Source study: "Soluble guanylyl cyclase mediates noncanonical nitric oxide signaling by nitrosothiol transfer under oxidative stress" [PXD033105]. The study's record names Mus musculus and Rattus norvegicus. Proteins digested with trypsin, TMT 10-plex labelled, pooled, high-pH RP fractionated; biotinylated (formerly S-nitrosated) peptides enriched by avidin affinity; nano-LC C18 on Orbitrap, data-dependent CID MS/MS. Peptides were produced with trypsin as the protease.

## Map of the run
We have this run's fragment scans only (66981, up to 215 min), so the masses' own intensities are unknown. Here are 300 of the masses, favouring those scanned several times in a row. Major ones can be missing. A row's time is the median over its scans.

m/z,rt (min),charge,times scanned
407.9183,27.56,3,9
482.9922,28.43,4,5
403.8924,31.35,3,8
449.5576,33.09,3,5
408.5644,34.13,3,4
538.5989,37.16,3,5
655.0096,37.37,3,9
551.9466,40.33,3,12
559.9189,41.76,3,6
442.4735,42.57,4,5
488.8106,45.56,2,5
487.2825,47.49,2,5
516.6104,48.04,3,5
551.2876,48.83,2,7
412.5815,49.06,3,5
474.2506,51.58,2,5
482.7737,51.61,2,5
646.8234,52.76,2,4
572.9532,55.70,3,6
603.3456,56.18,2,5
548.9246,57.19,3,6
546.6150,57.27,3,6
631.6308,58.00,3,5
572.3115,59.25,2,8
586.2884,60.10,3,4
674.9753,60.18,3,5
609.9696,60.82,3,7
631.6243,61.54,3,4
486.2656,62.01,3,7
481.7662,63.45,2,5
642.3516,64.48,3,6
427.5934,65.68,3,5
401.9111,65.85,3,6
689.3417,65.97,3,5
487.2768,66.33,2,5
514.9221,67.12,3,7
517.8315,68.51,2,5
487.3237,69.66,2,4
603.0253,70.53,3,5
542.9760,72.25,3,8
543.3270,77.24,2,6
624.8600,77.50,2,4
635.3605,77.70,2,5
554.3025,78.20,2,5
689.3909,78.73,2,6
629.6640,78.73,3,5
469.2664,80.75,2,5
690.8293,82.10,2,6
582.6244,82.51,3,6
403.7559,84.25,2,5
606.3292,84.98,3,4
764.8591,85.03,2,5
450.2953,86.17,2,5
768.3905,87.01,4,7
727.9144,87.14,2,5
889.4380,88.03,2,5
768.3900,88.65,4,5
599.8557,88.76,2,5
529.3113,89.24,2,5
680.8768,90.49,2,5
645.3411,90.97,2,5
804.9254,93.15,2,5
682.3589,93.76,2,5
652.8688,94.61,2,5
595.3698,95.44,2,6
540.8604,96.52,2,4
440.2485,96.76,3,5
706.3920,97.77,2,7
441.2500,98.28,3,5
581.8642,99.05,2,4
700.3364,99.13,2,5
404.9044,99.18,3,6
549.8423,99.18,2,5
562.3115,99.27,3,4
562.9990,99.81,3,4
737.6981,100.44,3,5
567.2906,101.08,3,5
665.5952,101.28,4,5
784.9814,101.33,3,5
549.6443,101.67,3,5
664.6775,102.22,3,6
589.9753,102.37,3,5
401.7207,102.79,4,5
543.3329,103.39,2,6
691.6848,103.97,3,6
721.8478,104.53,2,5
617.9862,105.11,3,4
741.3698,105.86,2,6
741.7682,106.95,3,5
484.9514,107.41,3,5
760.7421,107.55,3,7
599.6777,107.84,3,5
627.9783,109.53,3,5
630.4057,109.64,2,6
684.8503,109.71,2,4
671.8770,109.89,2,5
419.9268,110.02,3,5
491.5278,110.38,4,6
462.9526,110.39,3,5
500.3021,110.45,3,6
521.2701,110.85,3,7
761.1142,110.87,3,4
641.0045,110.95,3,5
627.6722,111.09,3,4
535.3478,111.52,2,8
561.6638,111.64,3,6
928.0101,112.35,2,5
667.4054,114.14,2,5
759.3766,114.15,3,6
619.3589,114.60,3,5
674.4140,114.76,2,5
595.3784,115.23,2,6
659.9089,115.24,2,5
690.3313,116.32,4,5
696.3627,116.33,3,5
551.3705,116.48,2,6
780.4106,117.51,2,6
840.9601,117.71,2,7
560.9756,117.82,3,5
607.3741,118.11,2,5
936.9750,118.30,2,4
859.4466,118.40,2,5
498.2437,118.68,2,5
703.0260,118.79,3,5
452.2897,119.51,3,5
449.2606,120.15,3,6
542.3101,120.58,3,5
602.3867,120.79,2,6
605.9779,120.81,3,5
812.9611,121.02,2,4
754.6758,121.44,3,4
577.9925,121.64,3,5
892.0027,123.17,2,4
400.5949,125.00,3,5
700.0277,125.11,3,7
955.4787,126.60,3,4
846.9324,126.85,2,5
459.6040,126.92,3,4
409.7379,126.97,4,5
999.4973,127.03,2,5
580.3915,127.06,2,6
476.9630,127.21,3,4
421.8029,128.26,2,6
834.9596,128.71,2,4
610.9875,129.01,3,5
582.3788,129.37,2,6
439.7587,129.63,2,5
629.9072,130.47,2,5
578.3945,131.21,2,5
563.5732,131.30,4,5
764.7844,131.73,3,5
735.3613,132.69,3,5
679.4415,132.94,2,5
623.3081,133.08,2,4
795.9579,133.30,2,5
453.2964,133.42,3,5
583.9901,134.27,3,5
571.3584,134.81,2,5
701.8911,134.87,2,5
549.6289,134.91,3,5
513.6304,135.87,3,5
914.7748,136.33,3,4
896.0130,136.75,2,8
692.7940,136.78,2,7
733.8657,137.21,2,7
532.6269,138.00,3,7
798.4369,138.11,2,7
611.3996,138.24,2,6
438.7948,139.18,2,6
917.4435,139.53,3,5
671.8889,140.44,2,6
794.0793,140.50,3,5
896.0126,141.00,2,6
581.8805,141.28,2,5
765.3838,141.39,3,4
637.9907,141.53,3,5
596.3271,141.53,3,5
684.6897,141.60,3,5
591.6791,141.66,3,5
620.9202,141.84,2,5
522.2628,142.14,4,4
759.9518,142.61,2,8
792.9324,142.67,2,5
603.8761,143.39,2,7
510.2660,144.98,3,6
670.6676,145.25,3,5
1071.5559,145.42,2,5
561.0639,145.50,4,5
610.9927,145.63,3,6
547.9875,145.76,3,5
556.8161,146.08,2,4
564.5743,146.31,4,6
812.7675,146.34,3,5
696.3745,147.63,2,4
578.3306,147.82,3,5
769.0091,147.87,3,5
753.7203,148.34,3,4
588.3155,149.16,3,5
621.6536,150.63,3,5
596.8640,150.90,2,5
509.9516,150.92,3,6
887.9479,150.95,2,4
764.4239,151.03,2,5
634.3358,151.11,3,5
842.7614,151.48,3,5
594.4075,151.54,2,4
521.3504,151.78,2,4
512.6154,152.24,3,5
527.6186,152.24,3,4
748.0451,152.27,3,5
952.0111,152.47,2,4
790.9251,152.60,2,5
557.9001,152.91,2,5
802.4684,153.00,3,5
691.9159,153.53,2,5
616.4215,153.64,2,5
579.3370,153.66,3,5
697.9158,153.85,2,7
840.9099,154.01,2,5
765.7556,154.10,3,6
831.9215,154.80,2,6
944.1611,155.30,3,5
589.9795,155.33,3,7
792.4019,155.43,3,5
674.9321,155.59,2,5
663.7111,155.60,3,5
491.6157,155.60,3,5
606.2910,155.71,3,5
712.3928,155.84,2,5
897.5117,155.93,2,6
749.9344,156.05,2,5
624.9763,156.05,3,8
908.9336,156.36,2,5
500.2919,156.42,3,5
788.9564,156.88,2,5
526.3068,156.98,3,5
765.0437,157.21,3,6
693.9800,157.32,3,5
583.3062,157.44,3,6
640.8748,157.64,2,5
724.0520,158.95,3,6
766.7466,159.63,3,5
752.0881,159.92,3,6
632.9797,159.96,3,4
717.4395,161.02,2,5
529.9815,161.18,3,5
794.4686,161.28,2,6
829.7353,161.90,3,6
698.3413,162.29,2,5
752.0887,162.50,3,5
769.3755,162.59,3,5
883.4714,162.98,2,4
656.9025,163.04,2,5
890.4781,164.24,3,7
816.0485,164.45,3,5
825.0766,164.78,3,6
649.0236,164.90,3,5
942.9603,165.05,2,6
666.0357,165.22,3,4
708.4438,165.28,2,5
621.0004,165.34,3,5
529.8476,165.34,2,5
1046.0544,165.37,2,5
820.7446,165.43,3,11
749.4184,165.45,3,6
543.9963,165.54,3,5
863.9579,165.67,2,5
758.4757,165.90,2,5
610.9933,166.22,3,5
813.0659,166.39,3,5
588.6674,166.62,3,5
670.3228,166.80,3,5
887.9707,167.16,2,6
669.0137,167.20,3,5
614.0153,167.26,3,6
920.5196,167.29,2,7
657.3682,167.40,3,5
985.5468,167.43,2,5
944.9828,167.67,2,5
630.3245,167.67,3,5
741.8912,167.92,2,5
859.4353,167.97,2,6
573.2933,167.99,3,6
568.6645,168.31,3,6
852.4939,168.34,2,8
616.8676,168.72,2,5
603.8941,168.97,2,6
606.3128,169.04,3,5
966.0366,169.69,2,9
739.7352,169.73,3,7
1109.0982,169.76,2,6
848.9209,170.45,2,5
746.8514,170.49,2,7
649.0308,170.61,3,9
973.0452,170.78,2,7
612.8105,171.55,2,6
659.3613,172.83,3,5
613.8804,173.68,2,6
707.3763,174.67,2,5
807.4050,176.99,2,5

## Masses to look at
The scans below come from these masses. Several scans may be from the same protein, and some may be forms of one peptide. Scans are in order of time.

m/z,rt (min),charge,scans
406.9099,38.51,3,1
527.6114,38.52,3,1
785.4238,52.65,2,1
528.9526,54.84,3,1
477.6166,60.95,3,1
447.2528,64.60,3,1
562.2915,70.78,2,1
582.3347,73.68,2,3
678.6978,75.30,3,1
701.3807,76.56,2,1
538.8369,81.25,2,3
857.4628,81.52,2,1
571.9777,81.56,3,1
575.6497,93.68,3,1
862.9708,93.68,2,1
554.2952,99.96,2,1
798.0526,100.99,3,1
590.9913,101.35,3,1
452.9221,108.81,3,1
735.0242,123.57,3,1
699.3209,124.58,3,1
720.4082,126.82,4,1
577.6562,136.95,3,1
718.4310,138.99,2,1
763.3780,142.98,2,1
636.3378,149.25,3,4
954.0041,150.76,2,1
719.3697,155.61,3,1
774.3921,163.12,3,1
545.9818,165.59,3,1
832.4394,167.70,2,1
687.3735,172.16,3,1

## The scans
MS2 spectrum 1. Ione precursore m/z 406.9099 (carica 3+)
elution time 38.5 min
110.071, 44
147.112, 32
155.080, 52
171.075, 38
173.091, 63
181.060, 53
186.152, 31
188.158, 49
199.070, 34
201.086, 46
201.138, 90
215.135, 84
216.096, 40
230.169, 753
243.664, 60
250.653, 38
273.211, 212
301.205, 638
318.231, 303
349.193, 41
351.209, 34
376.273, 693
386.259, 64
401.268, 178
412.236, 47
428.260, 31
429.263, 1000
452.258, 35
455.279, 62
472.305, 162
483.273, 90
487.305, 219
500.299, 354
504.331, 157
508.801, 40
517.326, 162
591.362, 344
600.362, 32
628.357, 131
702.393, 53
Top hit: [+229.1629]-AQAQSQK[+229.1629]
Estimated confidence: very strong
Source protein: Large ribosomal subunit protein eL34 (Rpl34, P11250, Rattus norvegicus) (or a close relative)
Peak identities:
216.096 internal-QS
230.169 intact tag
273.211 a(1)
301.205 b(1)
351.209 y(4)-H2O++
376.273 y(1)
401.268 a(2)
412.236 b(2)-NH3
429.263 b(2)
472.305 a(3)
483.273 b(3)-NH3
487.305 y(2)-NH3
500.299 b(3)
504.331 y(2)
591.362 y(3)
600.362 a(4)
628.357 b(4)
702.393 y(4)-NH3

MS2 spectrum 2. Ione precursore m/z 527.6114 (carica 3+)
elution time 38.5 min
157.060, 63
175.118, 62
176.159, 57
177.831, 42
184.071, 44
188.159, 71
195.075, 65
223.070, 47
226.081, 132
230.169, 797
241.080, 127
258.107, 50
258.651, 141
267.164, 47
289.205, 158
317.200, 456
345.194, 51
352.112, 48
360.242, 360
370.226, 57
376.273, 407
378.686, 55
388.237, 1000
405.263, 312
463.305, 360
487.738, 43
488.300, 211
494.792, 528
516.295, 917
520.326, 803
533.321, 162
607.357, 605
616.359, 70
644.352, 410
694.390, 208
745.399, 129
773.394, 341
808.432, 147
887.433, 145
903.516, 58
Top hit: [+229.1629]-SAQQENSSGSK[+229.1629]
Estimated confidence: very strong
Source protein: CDKN2A-interacting protein (Cdkn2aip, Q5U2X0, Rattus norvegicus)
Peak identities:
230.169 intact tag
258.107 internal-QE
289.205 a(1)
317.200 b(1)
360.242 a(2)
370.226 b(2)-H2O
376.273 y(1)
388.237 b(2)
463.305 y(2)
488.300 a(3)
516.295 b(3)
520.326 y(3)
607.357 y(4)
616.359 a(4)
644.352 b(4)
694.390 y(5)
745.399 a(5)
773.394 b(5)
808.432 y(6)
887.433 b(6)

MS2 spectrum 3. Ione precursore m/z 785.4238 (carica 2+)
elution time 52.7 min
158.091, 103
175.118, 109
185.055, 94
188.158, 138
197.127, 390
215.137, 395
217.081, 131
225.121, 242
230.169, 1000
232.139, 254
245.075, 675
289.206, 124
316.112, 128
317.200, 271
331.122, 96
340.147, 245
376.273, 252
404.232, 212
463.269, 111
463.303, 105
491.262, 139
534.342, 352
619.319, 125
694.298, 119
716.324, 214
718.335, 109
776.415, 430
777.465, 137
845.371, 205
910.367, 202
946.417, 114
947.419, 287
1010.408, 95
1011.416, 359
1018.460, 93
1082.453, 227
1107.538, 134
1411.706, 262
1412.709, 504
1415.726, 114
Top hit: [+229.1629]-SSSQSSGSVASK[+229.1629]
Estimated confidence: very strong
Source protein: CDKN2A-interacting protein (Cdkn2aip, Q5U2X0, Rattus norvegicus)
Peak identities:
230.169 intact tag
289.206 a(1)
317.200 b(1)
376.273 y(1)
404.232 b(2)
463.269 a(3)
463.303 y(2)
491.262 b(3)
534.342 y(3)
619.319 b(4)
776.415 parent-H2O++
777.465 y(6)
1107.538 b(10)

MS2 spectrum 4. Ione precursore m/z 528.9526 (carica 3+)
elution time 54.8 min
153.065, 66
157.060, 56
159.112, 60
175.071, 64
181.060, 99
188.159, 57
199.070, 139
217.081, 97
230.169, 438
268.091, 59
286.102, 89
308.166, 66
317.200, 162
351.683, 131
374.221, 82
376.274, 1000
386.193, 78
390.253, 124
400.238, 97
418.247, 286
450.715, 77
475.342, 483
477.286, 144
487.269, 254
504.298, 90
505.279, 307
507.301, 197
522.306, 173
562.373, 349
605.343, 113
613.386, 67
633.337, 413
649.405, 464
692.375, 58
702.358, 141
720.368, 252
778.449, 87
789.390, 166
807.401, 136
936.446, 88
Top hit: [+229.1629]-STSQSSESSVK[+229.1629]
Estimated confidence: very strong
Source protein: CDKN2A-interacting protein (Cdkn2aip, Q5U2X0, Rattus norvegicus)
Peak identities:
157.060 internal-SS-H2O
175.071 internal-SS
199.070 internal-SE-H2O
217.081 internal-SE
230.169 intact tag
317.200 b(1)
376.274 y(1)
390.253 a(2)
400.238 b(2)-H2O
418.247 b(2)
475.342 y(2)
477.286 a(3)
487.269 b(3)-H2O
505.279 b(3)
562.373 y(3)
605.343 a(4)
633.337 b(4)
649.405 y(4)
692.375 a(5)
702.358 b(5)-H2O
720.368 b(5)
778.449 y(5)
789.390 b(6)-H2O
807.401 b(6)
936.446 b(7)

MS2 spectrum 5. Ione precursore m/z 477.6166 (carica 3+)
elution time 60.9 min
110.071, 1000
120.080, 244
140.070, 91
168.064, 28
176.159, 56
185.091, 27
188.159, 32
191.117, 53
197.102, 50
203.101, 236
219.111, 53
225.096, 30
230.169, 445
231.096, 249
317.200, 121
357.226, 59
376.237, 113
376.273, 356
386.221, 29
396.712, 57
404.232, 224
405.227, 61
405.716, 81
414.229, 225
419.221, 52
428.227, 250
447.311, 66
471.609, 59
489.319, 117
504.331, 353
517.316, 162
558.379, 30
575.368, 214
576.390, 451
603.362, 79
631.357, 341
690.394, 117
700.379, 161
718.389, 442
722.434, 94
Top hit: [+229.1629]-SSLNSHVTK[+229.1629]
Estimated confidence: very strong
Source protein: CDKN2A-interacting protein (Cdkn2aip, Q5U2X0, Rattus norvegicus)
Peak identities:
110.071 imm H
197.102 internal-SH-CO
225.096 internal-SH
230.169 intact tag
317.200 b(1)
357.226 y(4)++
376.237 a(2)
376.273 y(1)
386.221 b(2)-H2O
404.232 b(2)
419.221 b(6)-H2O++
428.227 b(6)++
471.609 parent-H2O+++
489.319 a(3)
517.316 b(3)
558.379 y(3)-H2O
576.390 y(3)
603.362 a(4)
631.357 b(4)
690.394 a(5)
700.379 b(5)-H2O
718.389 b(5)

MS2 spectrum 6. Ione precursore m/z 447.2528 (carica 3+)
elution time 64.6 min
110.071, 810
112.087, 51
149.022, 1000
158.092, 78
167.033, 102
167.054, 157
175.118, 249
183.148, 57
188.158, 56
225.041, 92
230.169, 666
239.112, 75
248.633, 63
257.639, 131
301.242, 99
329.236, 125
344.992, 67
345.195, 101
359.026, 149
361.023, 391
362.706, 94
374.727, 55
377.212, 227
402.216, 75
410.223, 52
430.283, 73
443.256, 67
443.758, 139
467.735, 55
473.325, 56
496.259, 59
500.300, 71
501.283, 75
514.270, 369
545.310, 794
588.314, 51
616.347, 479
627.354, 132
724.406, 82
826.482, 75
Top hit: [+229.1629]-VTDAPIHTTR
Estimated confidence: very strong
Source protein: CDKN2A-interacting protein (Cdkn2aip, Q5U2X0, Rattus norvegicus)
Peak identities:
110.071 imm H
112.087 imm R-NH3
158.092 y(1)-NH3
175.118 y(1)
230.169 intact tag
239.112 internal-HT
248.633 y(4)-H2O++
257.639 y(4)++
301.242 a(1)
329.236 b(1)
362.706 y(6)++
377.212 y(3)
430.283 b(2)
496.259 y(4)-H2O
514.270 y(4)
545.310 b(3)
616.347 b(4)
627.354 y(5)
724.406 y(6)
826.482 b(6)

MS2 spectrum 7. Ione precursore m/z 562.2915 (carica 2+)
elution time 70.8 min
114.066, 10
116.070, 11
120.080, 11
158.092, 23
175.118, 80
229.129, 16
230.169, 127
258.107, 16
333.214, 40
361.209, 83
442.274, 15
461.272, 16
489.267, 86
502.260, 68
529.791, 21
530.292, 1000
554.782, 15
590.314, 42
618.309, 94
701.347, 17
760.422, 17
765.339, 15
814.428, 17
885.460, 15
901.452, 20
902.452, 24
Top hit: [+229.1629]-MQEM[+15.9949]IAR
Estimated confidence: very strong
Source protein: Septin-2 (Septin2, Q91Y81, Rattus norvegicus)
Peak identities:
158.092 y(1)-NH3
175.118 y(1)
229.129 y(2)-NH3
230.169 intact tag
333.214 a(1)
361.209 b(1)
442.274 y(4)-CH4SO
461.272 a(2)
489.267 b(2)
530.292 parent-CH4SO++
590.314 a(3)
618.309 b(3)
701.347 b(4)-CH4SO
765.339 b(4)
814.428 b(5)-CH4SO
885.460 b(6)-CH4SO

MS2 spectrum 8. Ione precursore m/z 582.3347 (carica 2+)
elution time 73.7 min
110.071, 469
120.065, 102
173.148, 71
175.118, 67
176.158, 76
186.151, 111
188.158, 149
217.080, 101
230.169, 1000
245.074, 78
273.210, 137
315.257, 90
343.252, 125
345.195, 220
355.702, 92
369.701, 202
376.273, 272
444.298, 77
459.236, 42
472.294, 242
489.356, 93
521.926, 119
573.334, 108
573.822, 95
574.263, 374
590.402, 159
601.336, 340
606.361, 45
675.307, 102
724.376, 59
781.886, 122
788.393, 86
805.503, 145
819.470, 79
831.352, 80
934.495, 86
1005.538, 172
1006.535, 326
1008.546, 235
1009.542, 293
Top hit: [+229.1629]-GGDDTLK[+229.1629]
Estimated confidence: strong
Source protein: WD repeat-containing protein 70 (Wdr70, Q5EB92, Rattus norvegicus)
Peak identities:
230.169 intact tag
376.273 y(1)
459.236 b(3)
489.356 y(2)
573.822 parent-NH3++
574.263 b(4)
590.402 y(3)
675.307 b(5)
788.393 b(6)

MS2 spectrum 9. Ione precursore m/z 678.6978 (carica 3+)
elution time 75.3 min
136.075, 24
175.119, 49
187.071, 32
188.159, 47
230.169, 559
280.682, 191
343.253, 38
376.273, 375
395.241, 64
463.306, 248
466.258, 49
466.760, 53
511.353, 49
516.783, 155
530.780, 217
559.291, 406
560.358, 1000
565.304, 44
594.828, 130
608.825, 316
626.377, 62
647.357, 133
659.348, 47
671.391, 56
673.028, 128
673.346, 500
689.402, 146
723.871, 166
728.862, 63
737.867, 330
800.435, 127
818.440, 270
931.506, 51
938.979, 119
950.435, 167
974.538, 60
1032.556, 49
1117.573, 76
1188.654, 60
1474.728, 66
Top hit: [+229.1629]-RGISSSNEGVEEPSK[+229.1629]
Estimated confidence: very strong
Source protein: CDKN2A-interacting protein (Cdkn2aip, Q5U2X0, Rattus norvegicus)
Peak identities:
187.071 internal-EG
230.169 intact tag
280.682 y(3)++
376.273 y(1)
463.306 y(2)
466.258 b(7)++
466.760 b(7)++ isotope
530.780 b(8)++
559.291 b(9)++
560.358 y(3)
608.825 b(10)++
626.377 b(4)-NH3
671.391 y(4)-H2O
673.028 parent-NH3+++
673.346 b(11)++
689.402 y(4)
728.862 b(12)-H2O++
737.867 b(12)++
800.435 b(6)-NH3
818.440 y(5)
931.506 b(7)
974.538 y(7)
1117.573 b(9)
1474.728 b(12)

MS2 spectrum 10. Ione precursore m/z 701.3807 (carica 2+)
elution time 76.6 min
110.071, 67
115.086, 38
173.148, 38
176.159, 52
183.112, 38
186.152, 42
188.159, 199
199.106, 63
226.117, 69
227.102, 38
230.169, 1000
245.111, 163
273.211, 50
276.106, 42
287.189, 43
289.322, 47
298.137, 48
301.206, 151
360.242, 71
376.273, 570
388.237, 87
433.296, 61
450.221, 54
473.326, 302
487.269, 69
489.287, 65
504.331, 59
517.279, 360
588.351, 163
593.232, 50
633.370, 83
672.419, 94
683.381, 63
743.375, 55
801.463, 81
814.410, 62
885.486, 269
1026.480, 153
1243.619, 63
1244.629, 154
Top hit: [+229.1629]-ASEPEAPDK[+229.1629]
Estimated confidence: very strong
Source protein: CDKN2A-interacting protein (Cdkn2aip, Q5U2X0, Rattus norvegicus)
Peak identities:
230.169 intact tag
273.211 a(1)
298.137 internal-PEA
301.206 b(1)
360.242 a(2)
376.273 y(1)
388.237 b(2)
489.287 a(3)
517.279 b(3)
588.351 y(3)
743.375 b(5)
814.410 b(6)
885.486 y(6)
1026.480 b(8)

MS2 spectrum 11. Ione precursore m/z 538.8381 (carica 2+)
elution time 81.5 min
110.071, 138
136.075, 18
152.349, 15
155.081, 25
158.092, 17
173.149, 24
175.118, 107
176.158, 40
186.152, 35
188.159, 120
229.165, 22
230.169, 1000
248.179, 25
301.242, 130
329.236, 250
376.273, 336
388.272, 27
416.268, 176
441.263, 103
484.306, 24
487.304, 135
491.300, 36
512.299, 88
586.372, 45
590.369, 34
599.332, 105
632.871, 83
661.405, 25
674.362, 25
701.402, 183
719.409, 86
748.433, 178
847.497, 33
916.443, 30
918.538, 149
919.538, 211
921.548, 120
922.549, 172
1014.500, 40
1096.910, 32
Top hit: unknown

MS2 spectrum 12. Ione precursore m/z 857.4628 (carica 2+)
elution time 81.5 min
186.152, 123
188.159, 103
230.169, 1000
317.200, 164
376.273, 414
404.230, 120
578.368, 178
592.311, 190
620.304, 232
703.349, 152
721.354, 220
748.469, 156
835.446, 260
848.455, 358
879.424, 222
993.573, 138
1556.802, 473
Top hit: [+229.1629]-SSSETASSGLTTK[+229.1629]
Estimated confidence: very strong
Source protein: CDKN2A-interacting protein (Cdkn2aip, Q5U2X0, Rattus norvegicus)
Peak identities:
230.169 intact tag
317.200 b(1)
376.273 y(1)
404.230 b(2)
578.368 y(3)
592.311 a(4)
620.304 b(4)
703.349 b(5)-H2O
721.354 b(5)
748.469 y(5)
848.455 parent-H2O++
879.424 b(7)
993.573 y(8)

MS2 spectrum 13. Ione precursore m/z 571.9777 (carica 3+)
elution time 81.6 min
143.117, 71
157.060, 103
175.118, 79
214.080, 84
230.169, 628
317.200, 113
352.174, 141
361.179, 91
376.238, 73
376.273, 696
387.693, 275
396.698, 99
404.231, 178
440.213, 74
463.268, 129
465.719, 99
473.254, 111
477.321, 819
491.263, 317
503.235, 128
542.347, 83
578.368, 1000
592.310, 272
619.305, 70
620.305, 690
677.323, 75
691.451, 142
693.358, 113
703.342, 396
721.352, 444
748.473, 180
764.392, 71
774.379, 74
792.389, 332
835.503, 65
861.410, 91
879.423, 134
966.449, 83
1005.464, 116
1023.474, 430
Same neutral mass as scan 12, at another charge and at about the same time. The peaks in common include scan 12's b(1), b(2), b(4), b(5), b(7), y(1), y(3) and y(5).
Top hit: [+229.1629]-SSSETASSGLTTK[+229.1629]
Estimated confidence: very strong
Source protein: CDKN2A-interacting protein (Cdkn2aip, Q5U2X0, Rattus norvegicus)
Peak identities:
230.169 intact tag
317.200 b(1)
376.238 a(2)
376.273 y(1)
404.231 b(2)
463.268 a(3)
473.254 b(3)-H2O
477.321 y(2)
491.263 b(3)
578.368 y(3)
592.310 a(4)
620.305 b(4)
691.451 y(4)
693.358 a(5)
703.342 b(5)-H2O
721.352 b(5)
748.473 y(5)
764.392 a(6)
774.379 b(6)-H2O
792.389 b(6)
835.503 y(6)
861.410 b(7)-H2O
879.423 b(7)
966.449 b(8)
1005.464 b(9)-H2O
1023.474 b(9)

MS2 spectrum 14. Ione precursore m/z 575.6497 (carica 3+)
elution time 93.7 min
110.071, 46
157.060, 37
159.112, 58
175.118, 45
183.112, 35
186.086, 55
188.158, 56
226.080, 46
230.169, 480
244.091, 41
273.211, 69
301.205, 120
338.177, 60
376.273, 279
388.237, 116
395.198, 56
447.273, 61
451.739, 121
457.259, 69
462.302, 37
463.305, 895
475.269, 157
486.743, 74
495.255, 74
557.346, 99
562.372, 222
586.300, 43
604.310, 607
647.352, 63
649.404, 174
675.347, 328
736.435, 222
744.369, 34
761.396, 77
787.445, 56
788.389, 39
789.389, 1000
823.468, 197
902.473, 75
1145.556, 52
Top hit: [+229.1629]-ASSEANISSSVSK[+229.1629]
Estimated confidence: very strong
Source protein: CDKN2A-interacting protein (Cdkn2aip, Q5U2X0, Rattus norvegicus)
Peak identities:
186.086 internal-AN
230.169 intact tag
273.211 a(1)
301.205 b(1)
376.273 y(1)
388.237 b(2)
447.273 a(3)
457.259 b(3)-H2O
463.305 y(2)
475.269 b(3)
562.372 y(3)
586.300 b(4)-H2O
604.310 b(4)
647.352 a(5)
649.404 y(4)
675.347 b(5)
736.435 y(5)
761.396 a(6)
789.389 b(6)
823.468 y(6)
902.473 b(7)
1145.556 b(10)-H2O

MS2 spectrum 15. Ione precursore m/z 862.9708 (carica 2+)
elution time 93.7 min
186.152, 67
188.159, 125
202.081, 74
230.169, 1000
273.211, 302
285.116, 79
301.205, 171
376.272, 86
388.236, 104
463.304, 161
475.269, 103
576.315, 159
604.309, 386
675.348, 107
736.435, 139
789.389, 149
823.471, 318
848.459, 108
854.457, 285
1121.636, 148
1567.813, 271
The same neutral mass as scan 14, in a different charge state and at about the same time. Recurring here: that scan's b(3), b(4), b(5), b(6), y(1), y(2), y(5) and y(6).
Top hit: [+229.1629]-ASSEANISSSVSK[+229.1629]
Estimated confidence: very strong
Source protein: CDKN2A-interacting protein (Cdkn2aip, Q5U2X0, Rattus norvegicus)
Peak identities:
230.169 intact tag
273.211 a(1)
301.205 b(1)
376.272 y(1)
388.236 b(2)
463.304 y(2)
475.269 b(3)
576.315 a(4)
604.309 b(4)
675.348 b(5)
736.435 y(5)
789.389 b(6)
823.471 y(6)
854.457 parent-NH3++
1121.636 y(9)

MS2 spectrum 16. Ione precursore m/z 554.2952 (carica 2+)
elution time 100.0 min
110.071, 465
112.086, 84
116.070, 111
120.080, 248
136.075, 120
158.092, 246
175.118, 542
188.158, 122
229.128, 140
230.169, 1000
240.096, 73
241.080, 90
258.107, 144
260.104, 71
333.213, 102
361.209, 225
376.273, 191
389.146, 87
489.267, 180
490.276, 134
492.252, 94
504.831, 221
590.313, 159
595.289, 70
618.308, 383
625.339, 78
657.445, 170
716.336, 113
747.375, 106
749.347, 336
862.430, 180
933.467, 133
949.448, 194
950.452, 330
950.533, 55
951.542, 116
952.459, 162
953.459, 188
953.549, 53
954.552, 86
Compared with scan 7, this peptide measures about 15.99 Da lighter. The peaks in common include scan 7's b(1), b(2), b(3) and y(1). Shifted by that mass: scan 7's b(4) to 749.347.
Top hit: [+229.1629]-MQEMIAR
Estimated confidence: very strong
Source protein: Septin-2 (Septin2, Q91Y81, Rattus norvegicus)
Peak identities:
112.086 imm R-NH3
158.092 y(1)-NH3
175.118 y(1)
229.128 y(2)-NH3
230.169 intact tag
333.213 a(1)
361.209 b(1)
389.146 internal-QEM
489.267 b(2)
490.276 y(4)
590.313 a(3)
618.308 b(3)
747.375 y(6)
749.347 b(4)
862.430 b(5)
933.467 b(6)

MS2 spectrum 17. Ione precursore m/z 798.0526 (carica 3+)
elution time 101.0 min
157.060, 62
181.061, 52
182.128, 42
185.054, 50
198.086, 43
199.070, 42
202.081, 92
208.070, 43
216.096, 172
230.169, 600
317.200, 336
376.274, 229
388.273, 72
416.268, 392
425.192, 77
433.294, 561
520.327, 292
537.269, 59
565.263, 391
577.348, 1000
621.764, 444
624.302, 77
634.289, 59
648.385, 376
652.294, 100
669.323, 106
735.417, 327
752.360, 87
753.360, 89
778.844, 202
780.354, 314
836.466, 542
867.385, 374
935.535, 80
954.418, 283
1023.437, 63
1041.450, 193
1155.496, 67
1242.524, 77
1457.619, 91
Top hit: [+229.1629]-SVC[+45.9877]SQSSSNSSQVTSAGSGK[+229.1629]
Estimated confidence: very strong
Source protein: CDKN2A-interacting protein (Cdkn2aip, Q5U2X0, Rattus norvegicus)
Peak identities:
198.086 internal-SQ-H2O
202.081 internal-SN
216.096 internal-SQ
230.169 intact tag
317.200 b(1)
376.274 y(1)
388.273 a(2)
416.268 b(2)
433.294 y(2)
520.327 y(3)
537.269 a(3)
565.263 b(3)
577.348 y(4)
624.302 a(4)
634.289 b(4)-H2O
648.385 y(5)
652.294 b(4)
735.417 y(6)
752.360 a(5)
780.354 b(5)
836.466 y(7)
867.385 b(6)
935.535 y(8)
954.418 b(7)
1023.437 b(8)-H2O
1041.450 b(8)
1155.496 b(9)
1242.524 b(10)
1457.619 b(12)

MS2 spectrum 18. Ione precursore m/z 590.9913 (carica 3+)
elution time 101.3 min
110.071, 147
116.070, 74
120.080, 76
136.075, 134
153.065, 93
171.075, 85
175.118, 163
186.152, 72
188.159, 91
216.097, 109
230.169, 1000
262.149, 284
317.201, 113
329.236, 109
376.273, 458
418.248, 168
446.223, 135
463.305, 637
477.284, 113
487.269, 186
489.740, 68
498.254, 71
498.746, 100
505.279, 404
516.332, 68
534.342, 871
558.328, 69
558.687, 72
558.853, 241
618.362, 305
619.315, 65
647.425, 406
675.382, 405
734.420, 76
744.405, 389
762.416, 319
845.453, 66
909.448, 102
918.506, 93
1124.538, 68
Top hit: [+229.1629]-STSLGSM[+15.9949]SQLASK[+229.1629]
Estimated confidence: very strong
Source protein: CDKN2A-interacting protein (Cdkn2aip, Q5U2X0, Rattus norvegicus)
Peak identities:
216.097 internal-SQ
230.169 intact tag
317.201 b(1)
376.273 y(1)
418.248 b(2)
463.305 y(2)
477.284 a(3)
487.269 b(3)-H2O
505.279 b(3)
516.332 y(3)-H2O
534.342 y(3)
618.362 b(4)
647.425 y(4)
675.382 b(5)
734.420 a(6)
744.405 b(6)-H2O
762.416 b(6)
845.453 b(7)-CH4SO
909.448 b(7)
1124.538 b(9)

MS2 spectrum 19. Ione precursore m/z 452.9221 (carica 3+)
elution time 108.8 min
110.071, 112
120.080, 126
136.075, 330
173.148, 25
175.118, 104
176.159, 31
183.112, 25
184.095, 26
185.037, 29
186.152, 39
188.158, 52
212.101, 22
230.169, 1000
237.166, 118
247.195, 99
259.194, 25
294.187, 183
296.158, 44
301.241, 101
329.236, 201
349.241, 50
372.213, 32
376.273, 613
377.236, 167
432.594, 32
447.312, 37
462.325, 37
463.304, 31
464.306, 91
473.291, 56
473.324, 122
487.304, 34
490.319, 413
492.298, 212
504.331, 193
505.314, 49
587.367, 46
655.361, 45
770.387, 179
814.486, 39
Top hit: [+229.1629]-VYYDPNK[+229.1629]
Estimated confidence: very strong
Source protein: WD repeat-containing protein 70 (Wdr70, Q5EB92, Rattus norvegicus)
Peak identities:
136.075 imm Y
212.101 internal-PN
230.169 intact tag
294.187 y(3)++
301.241 a(1)
329.236 b(1)
376.273 y(1)
464.306 a(2)
473.291 y(2)-NH3
490.319 y(2)
492.298 b(2)
587.367 y(3)
655.361 b(3)
770.387 b(4)

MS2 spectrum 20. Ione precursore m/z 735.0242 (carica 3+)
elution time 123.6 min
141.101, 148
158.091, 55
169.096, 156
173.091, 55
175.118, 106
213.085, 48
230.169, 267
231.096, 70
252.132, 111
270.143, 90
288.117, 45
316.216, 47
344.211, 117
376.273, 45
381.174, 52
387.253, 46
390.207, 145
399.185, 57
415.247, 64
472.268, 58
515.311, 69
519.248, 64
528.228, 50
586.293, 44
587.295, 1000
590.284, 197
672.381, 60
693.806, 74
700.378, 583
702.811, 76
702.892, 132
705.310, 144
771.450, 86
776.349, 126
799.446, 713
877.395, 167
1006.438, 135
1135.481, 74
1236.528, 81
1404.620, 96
Top hit: [+229.1629]-NAGDLVPATEETADAESGAR
Estimated confidence: very strong
Source protein: CDKN2A-interacting protein (Cdkn2aip, Q5U2X0, Rattus norvegicus)
Peak identities:
141.101 internal-PA-CO
158.091 y(1)-NH3
169.096 internal-PA
173.091 internal-AT
175.118 y(1)
213.085 internal-TE-H2O
230.169 intact tag
231.096 internal-TE
252.132 internal-PAT-H2O
270.143 internal-PAT
288.117 internal-TAD
316.216 a(1)
344.211 b(1)
387.253 a(2)
390.207 y(4)
399.185 internal-PATE
415.247 b(2)
472.268 b(3)
519.248 y(5)
528.228 internal-PATEE
587.295 b(4)
590.284 y(6)
672.381 a(5)
693.806 y(14)-H2O++
700.378 b(5)
702.811 y(14)++
705.310 y(7)
771.450 a(6)
776.349 y(8)
799.446 b(6)
877.395 y(9)
1006.438 y(10)
1135.481 y(11)
1236.528 y(12)
1404.620 y(14)

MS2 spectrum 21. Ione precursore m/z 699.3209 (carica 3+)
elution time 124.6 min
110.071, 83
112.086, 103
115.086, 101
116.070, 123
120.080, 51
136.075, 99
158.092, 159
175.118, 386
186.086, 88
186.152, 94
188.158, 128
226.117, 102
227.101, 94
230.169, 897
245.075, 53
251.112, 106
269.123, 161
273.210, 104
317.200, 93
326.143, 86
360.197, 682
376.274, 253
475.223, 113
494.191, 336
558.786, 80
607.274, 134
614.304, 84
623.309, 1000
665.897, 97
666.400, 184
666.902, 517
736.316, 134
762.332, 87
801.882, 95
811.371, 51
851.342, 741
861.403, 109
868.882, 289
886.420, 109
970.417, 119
Top hit: [+229.1629]-C[+45.9877]DLEDERVVSAEDGQR
Estimated confidence: very strong
Source protein: GTP-binding protein Rab-3D (Rab3d, Q63942, Rattus norvegicus)
Peak identities:
112.086 imm R-NH3
158.092 y(1)-NH3
175.118 y(1)
186.086 internal-GQ
230.169 intact tag
245.075 internal-ED
360.197 y(3)
475.223 y(4)
494.191 b(2)
558.786 y(10)++
607.274 b(3)
614.304 y(11)-H2O++
623.309 y(11)++
736.316 b(4)
762.332 y(7)
801.882 y(14)++
811.371 b(12)++
851.342 b(5)
861.403 y(8)
868.882 b(13)++

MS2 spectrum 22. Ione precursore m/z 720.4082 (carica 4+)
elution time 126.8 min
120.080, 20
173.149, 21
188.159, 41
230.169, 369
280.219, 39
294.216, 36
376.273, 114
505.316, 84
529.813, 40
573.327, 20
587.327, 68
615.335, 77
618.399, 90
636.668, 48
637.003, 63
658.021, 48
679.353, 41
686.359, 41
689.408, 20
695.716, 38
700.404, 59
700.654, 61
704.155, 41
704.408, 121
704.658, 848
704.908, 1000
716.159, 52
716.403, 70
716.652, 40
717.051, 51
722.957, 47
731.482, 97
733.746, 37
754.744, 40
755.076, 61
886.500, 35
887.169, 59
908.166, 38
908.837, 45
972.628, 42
Top hit: [+229.1629]-K[+229.1629]VENEDM[+15.9949]NK[+229.1629]DQILLEK[+229.1629]
Estimated confidence: very strong
Source protein: Septin-2 (Septin2, Q91Y81, Rattus norvegicus)
Peak identities:
230.169 intact tag
294.216 b(1)++
376.273 y(1)
505.316 y(2)
529.813 b(5)++
587.327 b(6)++
618.399 y(3)
704.408 parent-CH4SO++++
716.159 parent-NH3++++
722.957 y(8)++
731.482 y(4)
972.628 y(6)

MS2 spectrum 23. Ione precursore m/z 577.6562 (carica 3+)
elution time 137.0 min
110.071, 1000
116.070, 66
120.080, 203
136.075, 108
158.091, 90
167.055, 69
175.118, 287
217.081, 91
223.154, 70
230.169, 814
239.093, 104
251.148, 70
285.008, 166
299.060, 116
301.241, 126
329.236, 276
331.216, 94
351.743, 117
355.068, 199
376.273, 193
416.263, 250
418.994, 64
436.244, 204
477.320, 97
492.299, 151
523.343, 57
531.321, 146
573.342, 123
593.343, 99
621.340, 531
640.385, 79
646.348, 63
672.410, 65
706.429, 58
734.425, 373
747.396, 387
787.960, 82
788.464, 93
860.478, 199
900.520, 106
Top hit: [+229.1629]-VYEIHITDASVVR
Estimated confidence: very strong
Source protein: WD repeat-containing protein 70 (Wdr70, Q5EB92, Rattus norvegicus)
Peak identities:
110.071 imm H
136.075 imm Y
158.091 y(1)-NH3
175.118 y(1)
217.081 internal-TD
223.154 internal-IH-CO
230.169 intact tag
251.148 internal-IH
301.241 a(1)
329.236 b(1)
436.244 b(5)++
492.299 b(2)
531.321 y(5)
593.343 a(3)
621.340 b(3)
646.348 y(6)
706.429 a(4)
734.425 b(4)
747.396 y(7)
860.478 y(8)

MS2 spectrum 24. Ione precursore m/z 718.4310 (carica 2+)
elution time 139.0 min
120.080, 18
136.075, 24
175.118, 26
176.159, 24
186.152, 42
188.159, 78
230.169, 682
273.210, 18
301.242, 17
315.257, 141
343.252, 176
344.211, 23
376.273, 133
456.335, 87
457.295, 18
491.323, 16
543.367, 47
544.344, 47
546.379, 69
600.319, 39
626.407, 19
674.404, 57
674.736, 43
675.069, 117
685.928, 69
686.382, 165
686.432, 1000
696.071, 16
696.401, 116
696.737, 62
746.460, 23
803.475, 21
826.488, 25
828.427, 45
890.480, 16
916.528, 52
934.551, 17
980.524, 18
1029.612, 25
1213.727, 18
Top hit: [+229.1629]-ILSM[+15.9949]AEGIK[+229.1629]
Estimated confidence: very strong
Source protein: CDKN2A-interacting protein (Cdkn2aip, Q5U2X0, Rattus norvegicus)
Peak identities:
230.169 intact tag
315.257 a(1)
343.252 b(1)
376.273 y(1)
456.335 b(2)
543.367 b(3)
546.379 y(3)
626.407 b(4)-CH4SO
686.432 parent-CH4SO++
746.460 y(5)
826.488 b(6)-CH4SO
890.480 b(6)
916.528 y(7)-CH4SO
980.524 y(7)
1029.612 y(8)-CH4SO

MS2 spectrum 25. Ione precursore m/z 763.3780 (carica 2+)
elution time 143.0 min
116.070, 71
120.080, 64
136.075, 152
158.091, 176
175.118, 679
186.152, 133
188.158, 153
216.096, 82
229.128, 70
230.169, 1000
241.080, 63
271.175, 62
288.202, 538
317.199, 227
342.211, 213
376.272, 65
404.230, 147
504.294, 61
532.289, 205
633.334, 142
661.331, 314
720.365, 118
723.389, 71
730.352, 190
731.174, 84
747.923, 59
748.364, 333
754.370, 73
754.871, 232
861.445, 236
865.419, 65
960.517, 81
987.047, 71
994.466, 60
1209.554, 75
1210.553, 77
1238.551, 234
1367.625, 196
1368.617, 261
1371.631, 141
Top hit: [+229.1629]-SSQESIVC[+45.9877]ELR
Estimated confidence: very strong
Source protein: CDKN2A-interacting protein (Cdkn2aip, Q5U2X0, Rattus norvegicus)
Peak identities:
158.091 y(1)-NH3
175.118 y(1)
216.096 internal-SQ
230.169 intact tag
271.175 y(2)-NH3
288.202 y(2)
317.199 b(1)
404.230 b(2)
504.294 a(3)
532.289 b(3)
633.334 a(4)
661.331 b(4)
720.365 a(5)
730.352 b(5)-H2O
748.364 b(5)
754.370 parent-H2O++
754.871 parent-NH3++
861.445 b(6)
865.419 y(7)
960.517 b(7)
994.466 y(8)
1209.554 y(10)
1210.553 a(9)
1238.551 b(9)

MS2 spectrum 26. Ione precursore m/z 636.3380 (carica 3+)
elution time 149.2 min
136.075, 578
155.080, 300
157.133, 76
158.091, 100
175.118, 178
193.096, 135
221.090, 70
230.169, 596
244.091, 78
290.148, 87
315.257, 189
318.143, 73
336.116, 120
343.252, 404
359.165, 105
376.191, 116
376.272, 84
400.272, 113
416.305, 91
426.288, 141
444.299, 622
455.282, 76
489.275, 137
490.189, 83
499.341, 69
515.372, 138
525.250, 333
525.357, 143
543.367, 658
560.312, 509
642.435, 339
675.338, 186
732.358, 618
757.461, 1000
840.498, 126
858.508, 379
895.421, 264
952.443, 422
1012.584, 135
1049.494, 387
Top hit: [+229.1629]-LTVVDTPGYGDAINSR
Estimated confidence: very strong
Source protein: Septin-2 (Septin2, Q91Y81, Rattus norvegicus)
Peak identities:
136.075 imm Y
155.080 internal-PG
158.091 y(1)-NH3
175.118 y(1)
193.096 internal-GY-CO
221.090 internal-GY
230.169 intact tag
244.091 internal-GDA
315.257 a(1)
318.143 internal-PGY
336.116 internal-YGD
343.252 b(1)
359.165 y(3)-NH3
376.191 y(3)
416.305 a(2)
426.288 b(2)-H2O
444.299 b(2)
489.275 y(4)
490.189 internal-PGYGD
515.372 a(3)
525.250 y(10)++
525.357 b(3)-H2O
543.367 b(3)
560.312 y(5)
642.435 b(4)
675.338 y(6)
732.358 y(7)
757.461 b(5)
840.498 b(6)-H2O
858.508 b(6)
895.421 y(8)
952.443 y(9)
1012.584 b(8)
1049.494 y(10)

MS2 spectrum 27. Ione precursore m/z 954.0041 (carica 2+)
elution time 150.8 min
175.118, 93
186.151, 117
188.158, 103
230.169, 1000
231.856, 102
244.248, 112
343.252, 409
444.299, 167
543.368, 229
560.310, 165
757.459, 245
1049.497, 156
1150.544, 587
Same neutral mass as scan 26, in a different charge state, but 2 min later. The peaks in common include scan 26's b(1), b(2), b(3), b(5), y(1), y(5) and y(10).
Top hit: [+229.1629]-LTVVDTPGYGDAINSR
Estimated confidence: strong
Source protein: Septin-2 (Septin2, Q91Y81, Rattus norvegicus)
Peak identities:
175.118 y(1)
230.169 intact tag
343.252 b(1)
444.299 b(2)
543.368 b(3)
560.310 y(5)
757.459 b(5)
1049.497 y(10)
1150.544 y(11)

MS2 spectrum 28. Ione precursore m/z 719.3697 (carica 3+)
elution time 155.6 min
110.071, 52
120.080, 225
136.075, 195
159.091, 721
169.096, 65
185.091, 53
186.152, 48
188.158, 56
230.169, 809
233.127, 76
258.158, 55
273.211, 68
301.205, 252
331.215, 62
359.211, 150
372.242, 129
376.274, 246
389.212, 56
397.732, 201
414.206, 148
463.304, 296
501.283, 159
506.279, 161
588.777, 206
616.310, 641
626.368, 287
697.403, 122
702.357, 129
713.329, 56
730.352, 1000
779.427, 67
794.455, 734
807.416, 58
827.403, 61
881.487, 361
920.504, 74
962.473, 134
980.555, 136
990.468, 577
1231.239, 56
Top hit: [+229.1629]-AAEDNPYWVSPAYSK[+229.1629]
Estimated confidence: very strong
Source protein: WD repeat-containing protein 70 (Wdr70, Q5EB92, Rattus norvegicus)
Peak identities:
136.075 imm Y
159.091 imm W
169.096 internal-PA
185.091 internal-SP
230.169 intact tag
273.211 a(1)
301.205 b(1)
372.242 b(2)
376.274 y(1)
397.732 y(5)++
463.304 y(2)
501.283 b(3)
616.310 b(4)
626.368 y(3)
697.403 y(4)
702.357 a(5)
713.329 b(5)-NH3
730.352 b(5)
794.455 y(5)
827.403 b(6)
881.487 y(6)
962.473 a(7)
980.555 y(7)
990.468 b(7)

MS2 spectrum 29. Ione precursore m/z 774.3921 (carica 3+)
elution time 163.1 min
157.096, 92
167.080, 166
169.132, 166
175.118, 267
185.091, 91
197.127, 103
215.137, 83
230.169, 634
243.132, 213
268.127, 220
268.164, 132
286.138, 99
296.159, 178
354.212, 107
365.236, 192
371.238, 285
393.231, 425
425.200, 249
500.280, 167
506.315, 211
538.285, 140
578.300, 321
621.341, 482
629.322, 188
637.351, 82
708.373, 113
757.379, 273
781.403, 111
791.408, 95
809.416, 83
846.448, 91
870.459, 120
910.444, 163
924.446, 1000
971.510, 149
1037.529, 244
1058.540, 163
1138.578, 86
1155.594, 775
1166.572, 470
Top hit: [+229.1629]-YIDSTDLEPSTLQEEPVR
Estimated confidence: very strong
Source protein: CTP synthase 1 (Ctps1, P70698, Mus musculus)
Peak identities:
157.096 internal-PS-CO
167.080 internal-PS-H2O
169.132 internal-PV-CO
175.118 y(1)
185.091 internal-PS
197.127 internal-PV
215.137 internal-TL
230.169 intact tag
243.132 internal-LE
268.127 internal-PST-H2O
286.138 internal-PST
354.212 y(3)-NH3
365.236 a(1)
371.238 y(3)
393.231 b(1)
500.280 y(4)
506.315 b(2)
578.300 y(10)++
621.341 b(3)
629.322 y(5)
708.373 b(4)
757.379 y(6)
791.408 b(5)-H2O
809.416 b(5)
870.459 y(7)
924.446 b(6)
971.510 y(8)
1037.529 b(7)
1058.540 y(9)
1138.578 a(8)
1155.594 y(10)
1166.572 b(8)

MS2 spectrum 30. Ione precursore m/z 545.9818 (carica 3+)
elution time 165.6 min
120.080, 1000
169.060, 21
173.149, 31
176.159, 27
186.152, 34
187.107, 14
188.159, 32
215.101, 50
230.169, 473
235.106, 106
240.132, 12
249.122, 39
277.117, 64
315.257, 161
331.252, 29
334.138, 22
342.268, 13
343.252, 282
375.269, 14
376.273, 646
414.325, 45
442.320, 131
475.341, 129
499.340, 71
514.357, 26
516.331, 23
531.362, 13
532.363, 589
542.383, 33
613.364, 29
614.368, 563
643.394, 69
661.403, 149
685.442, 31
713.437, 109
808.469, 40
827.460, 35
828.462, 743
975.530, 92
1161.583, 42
Top hit: [+229.1629]-LVGDVDFEGVK[+229.1629]
Estimated confidence: very strong
Source protein: Bifunctional methylenetetrahydrofolate dehydrogenase/cyclohydrolase, mitochondrial (Mthfd2, P18155, Mus musculus)
Peak identities:
120.080 imm F
187.107 internal-DV-CO
215.101 internal-DV
230.169 intact tag
249.122 internal-FE-CO
277.117 internal-FE
315.257 a(1)
334.138 internal-FEG
343.252 b(1)
376.273 y(1)
414.325 a(2)
442.320 b(2)
475.341 y(2)
499.340 b(3)
532.363 y(3)
614.368 b(4)
643.394 y(4)-H2O
661.403 y(4)
685.442 a(5)
713.437 b(5)
808.469 y(5)
828.462 b(6)
975.530 b(7)
1161.583 b(9)

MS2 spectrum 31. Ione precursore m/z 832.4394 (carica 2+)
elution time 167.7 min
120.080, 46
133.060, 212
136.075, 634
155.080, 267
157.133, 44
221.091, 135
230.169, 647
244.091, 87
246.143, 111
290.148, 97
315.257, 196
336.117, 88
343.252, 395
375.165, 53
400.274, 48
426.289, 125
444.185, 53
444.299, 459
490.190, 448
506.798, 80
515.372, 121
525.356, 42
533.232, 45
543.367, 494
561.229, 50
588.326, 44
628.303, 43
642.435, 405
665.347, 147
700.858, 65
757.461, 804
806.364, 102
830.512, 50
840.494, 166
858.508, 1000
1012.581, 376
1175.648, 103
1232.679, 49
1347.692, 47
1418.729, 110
Relative to scan 26, this peptide measures about 243.13 Da lighter. Recurring here: scan 26's b(1), b(2), b(3), b(4), b(5), b(6) and b(8). Moved by the same mass: scan 26's y(3) to 133.060 (y(1) here), y(4) to 246.143 (y(2) here), y(10) to 806.364 (y(8) here).
Top hit: [+229.1629]-LTVVDTPGYGDAIN
Estimated confidence: very strong
Source protein: Septin-2 (Septin2, Q91Y81, Rattus norvegicus)
Peak identities:
133.060 y(1)
136.075 imm Y
155.080 internal-PG
221.091 internal-GY
230.169 intact tag
244.091 internal-GDA
246.143 y(2)
315.257 a(1)
336.117 internal-YGD
343.252 b(1)
375.165 internal-PGYG
426.289 b(2)-H2O
444.299 b(2)
490.190 internal-PGYGD
515.372 a(3)
525.356 b(3)-H2O
543.367 b(3)
561.229 internal-PGYGDA
642.435 b(4)
757.461 b(5)
806.364 y(8)
830.512 a(6)
840.494 b(6)-H2O
858.508 b(6)
1012.581 b(8)
1175.648 b(9)
1347.692 b(11)
1418.729 b(12)

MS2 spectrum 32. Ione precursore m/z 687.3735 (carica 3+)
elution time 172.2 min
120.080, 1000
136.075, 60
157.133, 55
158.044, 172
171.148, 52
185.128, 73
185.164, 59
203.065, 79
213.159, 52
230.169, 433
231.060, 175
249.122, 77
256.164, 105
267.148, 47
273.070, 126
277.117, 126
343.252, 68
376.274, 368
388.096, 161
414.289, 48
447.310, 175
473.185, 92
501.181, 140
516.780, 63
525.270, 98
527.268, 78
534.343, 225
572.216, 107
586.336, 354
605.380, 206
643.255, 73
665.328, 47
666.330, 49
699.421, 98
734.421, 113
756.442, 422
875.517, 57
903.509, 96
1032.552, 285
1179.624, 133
Top hit: [+229.1629]-LAGDLGFEFFEASAK[+229.1629]
Estimated confidence: very strong
Source protein: GTP-binding protein Rab-3D (Rab3d, Q63942, Rattus norvegicus)
Peak identities:
120.080 imm F
230.169 intact tag
249.122 internal-FE-CO
277.117 internal-FE
343.252 b(1)
376.274 y(1)
414.289 b(2)
447.310 y(2)
534.343 y(3)
586.336 b(4)
605.380 y(4)
699.421 b(5)
734.421 y(5)
756.442 b(6)
875.517 a(7)
903.509 b(7)
1032.552 b(8)
1179.624 b(9)

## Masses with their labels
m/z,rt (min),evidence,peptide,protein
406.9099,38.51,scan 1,[+229.1629]-AQAQSQK[+229.1629],Rpl34 (or a close relative)
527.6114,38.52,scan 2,[+229.1629]-SAQQENSSGSK[+229.1629],Cdkn2aip
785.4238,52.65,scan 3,[+229.1629]-SSSQSSGSVASK[+229.1629],Cdkn2aip
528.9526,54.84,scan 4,[+229.1629]-STSQSSESSVK[+229.1629],Cdkn2aip
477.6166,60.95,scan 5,[+229.1629]-SSLNSHVTK[+229.1629],Cdkn2aip
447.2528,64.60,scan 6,[+229.1629]-VTDAPIHTTR,Cdkn2aip
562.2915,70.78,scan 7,[+229.1629]-MQEM[+15.9949]IAR,Septin2
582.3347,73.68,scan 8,[+229.1629]-GGDDTLK[+229.1629],Wdr70
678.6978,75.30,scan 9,[+229.1629]-RGISSSNEGVEEPSK[+229.1629],Cdkn2aip
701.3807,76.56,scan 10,[+229.1629]-ASEPEAPDK[+229.1629],Cdkn2aip
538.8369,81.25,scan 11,not assigned,-
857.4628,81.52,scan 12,[+229.1629]-SSSETASSGLTTK[+229.1629],Cdkn2aip
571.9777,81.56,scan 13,[+229.1629]-SSSETASSGLTTK[+229.1629],Cdkn2aip
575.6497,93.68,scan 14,[+229.1629]-ASSEANISSSVSK[+229.1629],Cdkn2aip
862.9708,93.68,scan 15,[+229.1629]-ASSEANISSSVSK[+229.1629],Cdkn2aip
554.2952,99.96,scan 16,[+229.1629]-MQEMIAR,Septin2
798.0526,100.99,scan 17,[+229.1629]-SVC[+45.9877]SQSSSNSSQVTSAGSGK[+229.1629],Cdkn2aip
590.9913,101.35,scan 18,[+229.1629]-STSLGSM[+15.9949]SQLASK[+229.1629],Cdkn2aip
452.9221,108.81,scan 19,[+229.1629]-VYYDPNK[+229.1629],Wdr70
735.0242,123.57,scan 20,[+229.1629]-NAGDLVPATEETADAESGAR,Cdkn2aip
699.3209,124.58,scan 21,[+229.1629]-C[+45.9877]DLEDERVVSAEDGQR,Rab3d
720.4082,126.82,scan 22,[+229.1629]-K[+229.1629]VENEDM[+15.9949]NK[+229.1629]DQILLEK[+229.1629],Septin2
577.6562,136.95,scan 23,[+229.1629]-VYEIHITDASVVR,Wdr70
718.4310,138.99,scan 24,[+229.1629]-ILSM[+15.9949]AEGIK[+229.1629],Cdkn2aip
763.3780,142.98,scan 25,[+229.1629]-SSQESIVC[+45.9877]ELR,Cdkn2aip
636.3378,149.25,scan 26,[+229.1629]-LTVVDTPGYGDAINSR,Septin2
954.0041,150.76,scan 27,[+229.1629]-LTVVDTPGYGDAINSR,Septin2
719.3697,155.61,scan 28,[+229.1629]-AAEDNPYWVSPAYSK[+229.1629],Wdr70
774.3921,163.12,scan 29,[+229.1629]-YIDSTDLEPSTLQEEPVR,Ctps1
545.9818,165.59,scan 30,[+229.1629]-LVGDVDFEGVK[+229.1629],Mthfd2
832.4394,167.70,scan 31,[+229.1629]-LTVVDTPGYGDAIN,Septin2
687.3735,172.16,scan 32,[+229.1629]-LAGDLGFEFFEASAK[+229.1629],Rab3d

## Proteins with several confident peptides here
- Scans 2, 3, 4, 5, 6, 9, 10, 12, 13, 14, 15, 17, 18, 20, 24 and 25: 14 peptides of CDKN2A-interacting protein (Cdkn2aip, Q5U2X0, Rattus norvegicus). These scans cover residues 42-61, 93-111, 121-135, 161-171, 203-231, 244-252, 304-329, 364-388, 402-412 and 486-496 of its 570 residues.
- Scans 7, 16, 22, 26, 27 and 31: 4 peptides of Septin-2 (Septin2, Q91Y81, Rattus norvegicus). These scans cover residues 97-112, 310-325 and 332-338 of its 361 residues.
- Scans 8, 19, 23 and 28: 4 peptides of WD repeat-containing protein 70 (Wdr70, Q5EB92, Rattus norvegicus). These scans cover residues 398-404, 465-477, 498-504 and 613-627 of its 655 residues.
- Scans 21 and 32: 2 peptides of GTP-binding protein Rab-3D (Rab3d, Q63942, Rattus norvegicus). These scans cover residues 137-167 of its 219 residues.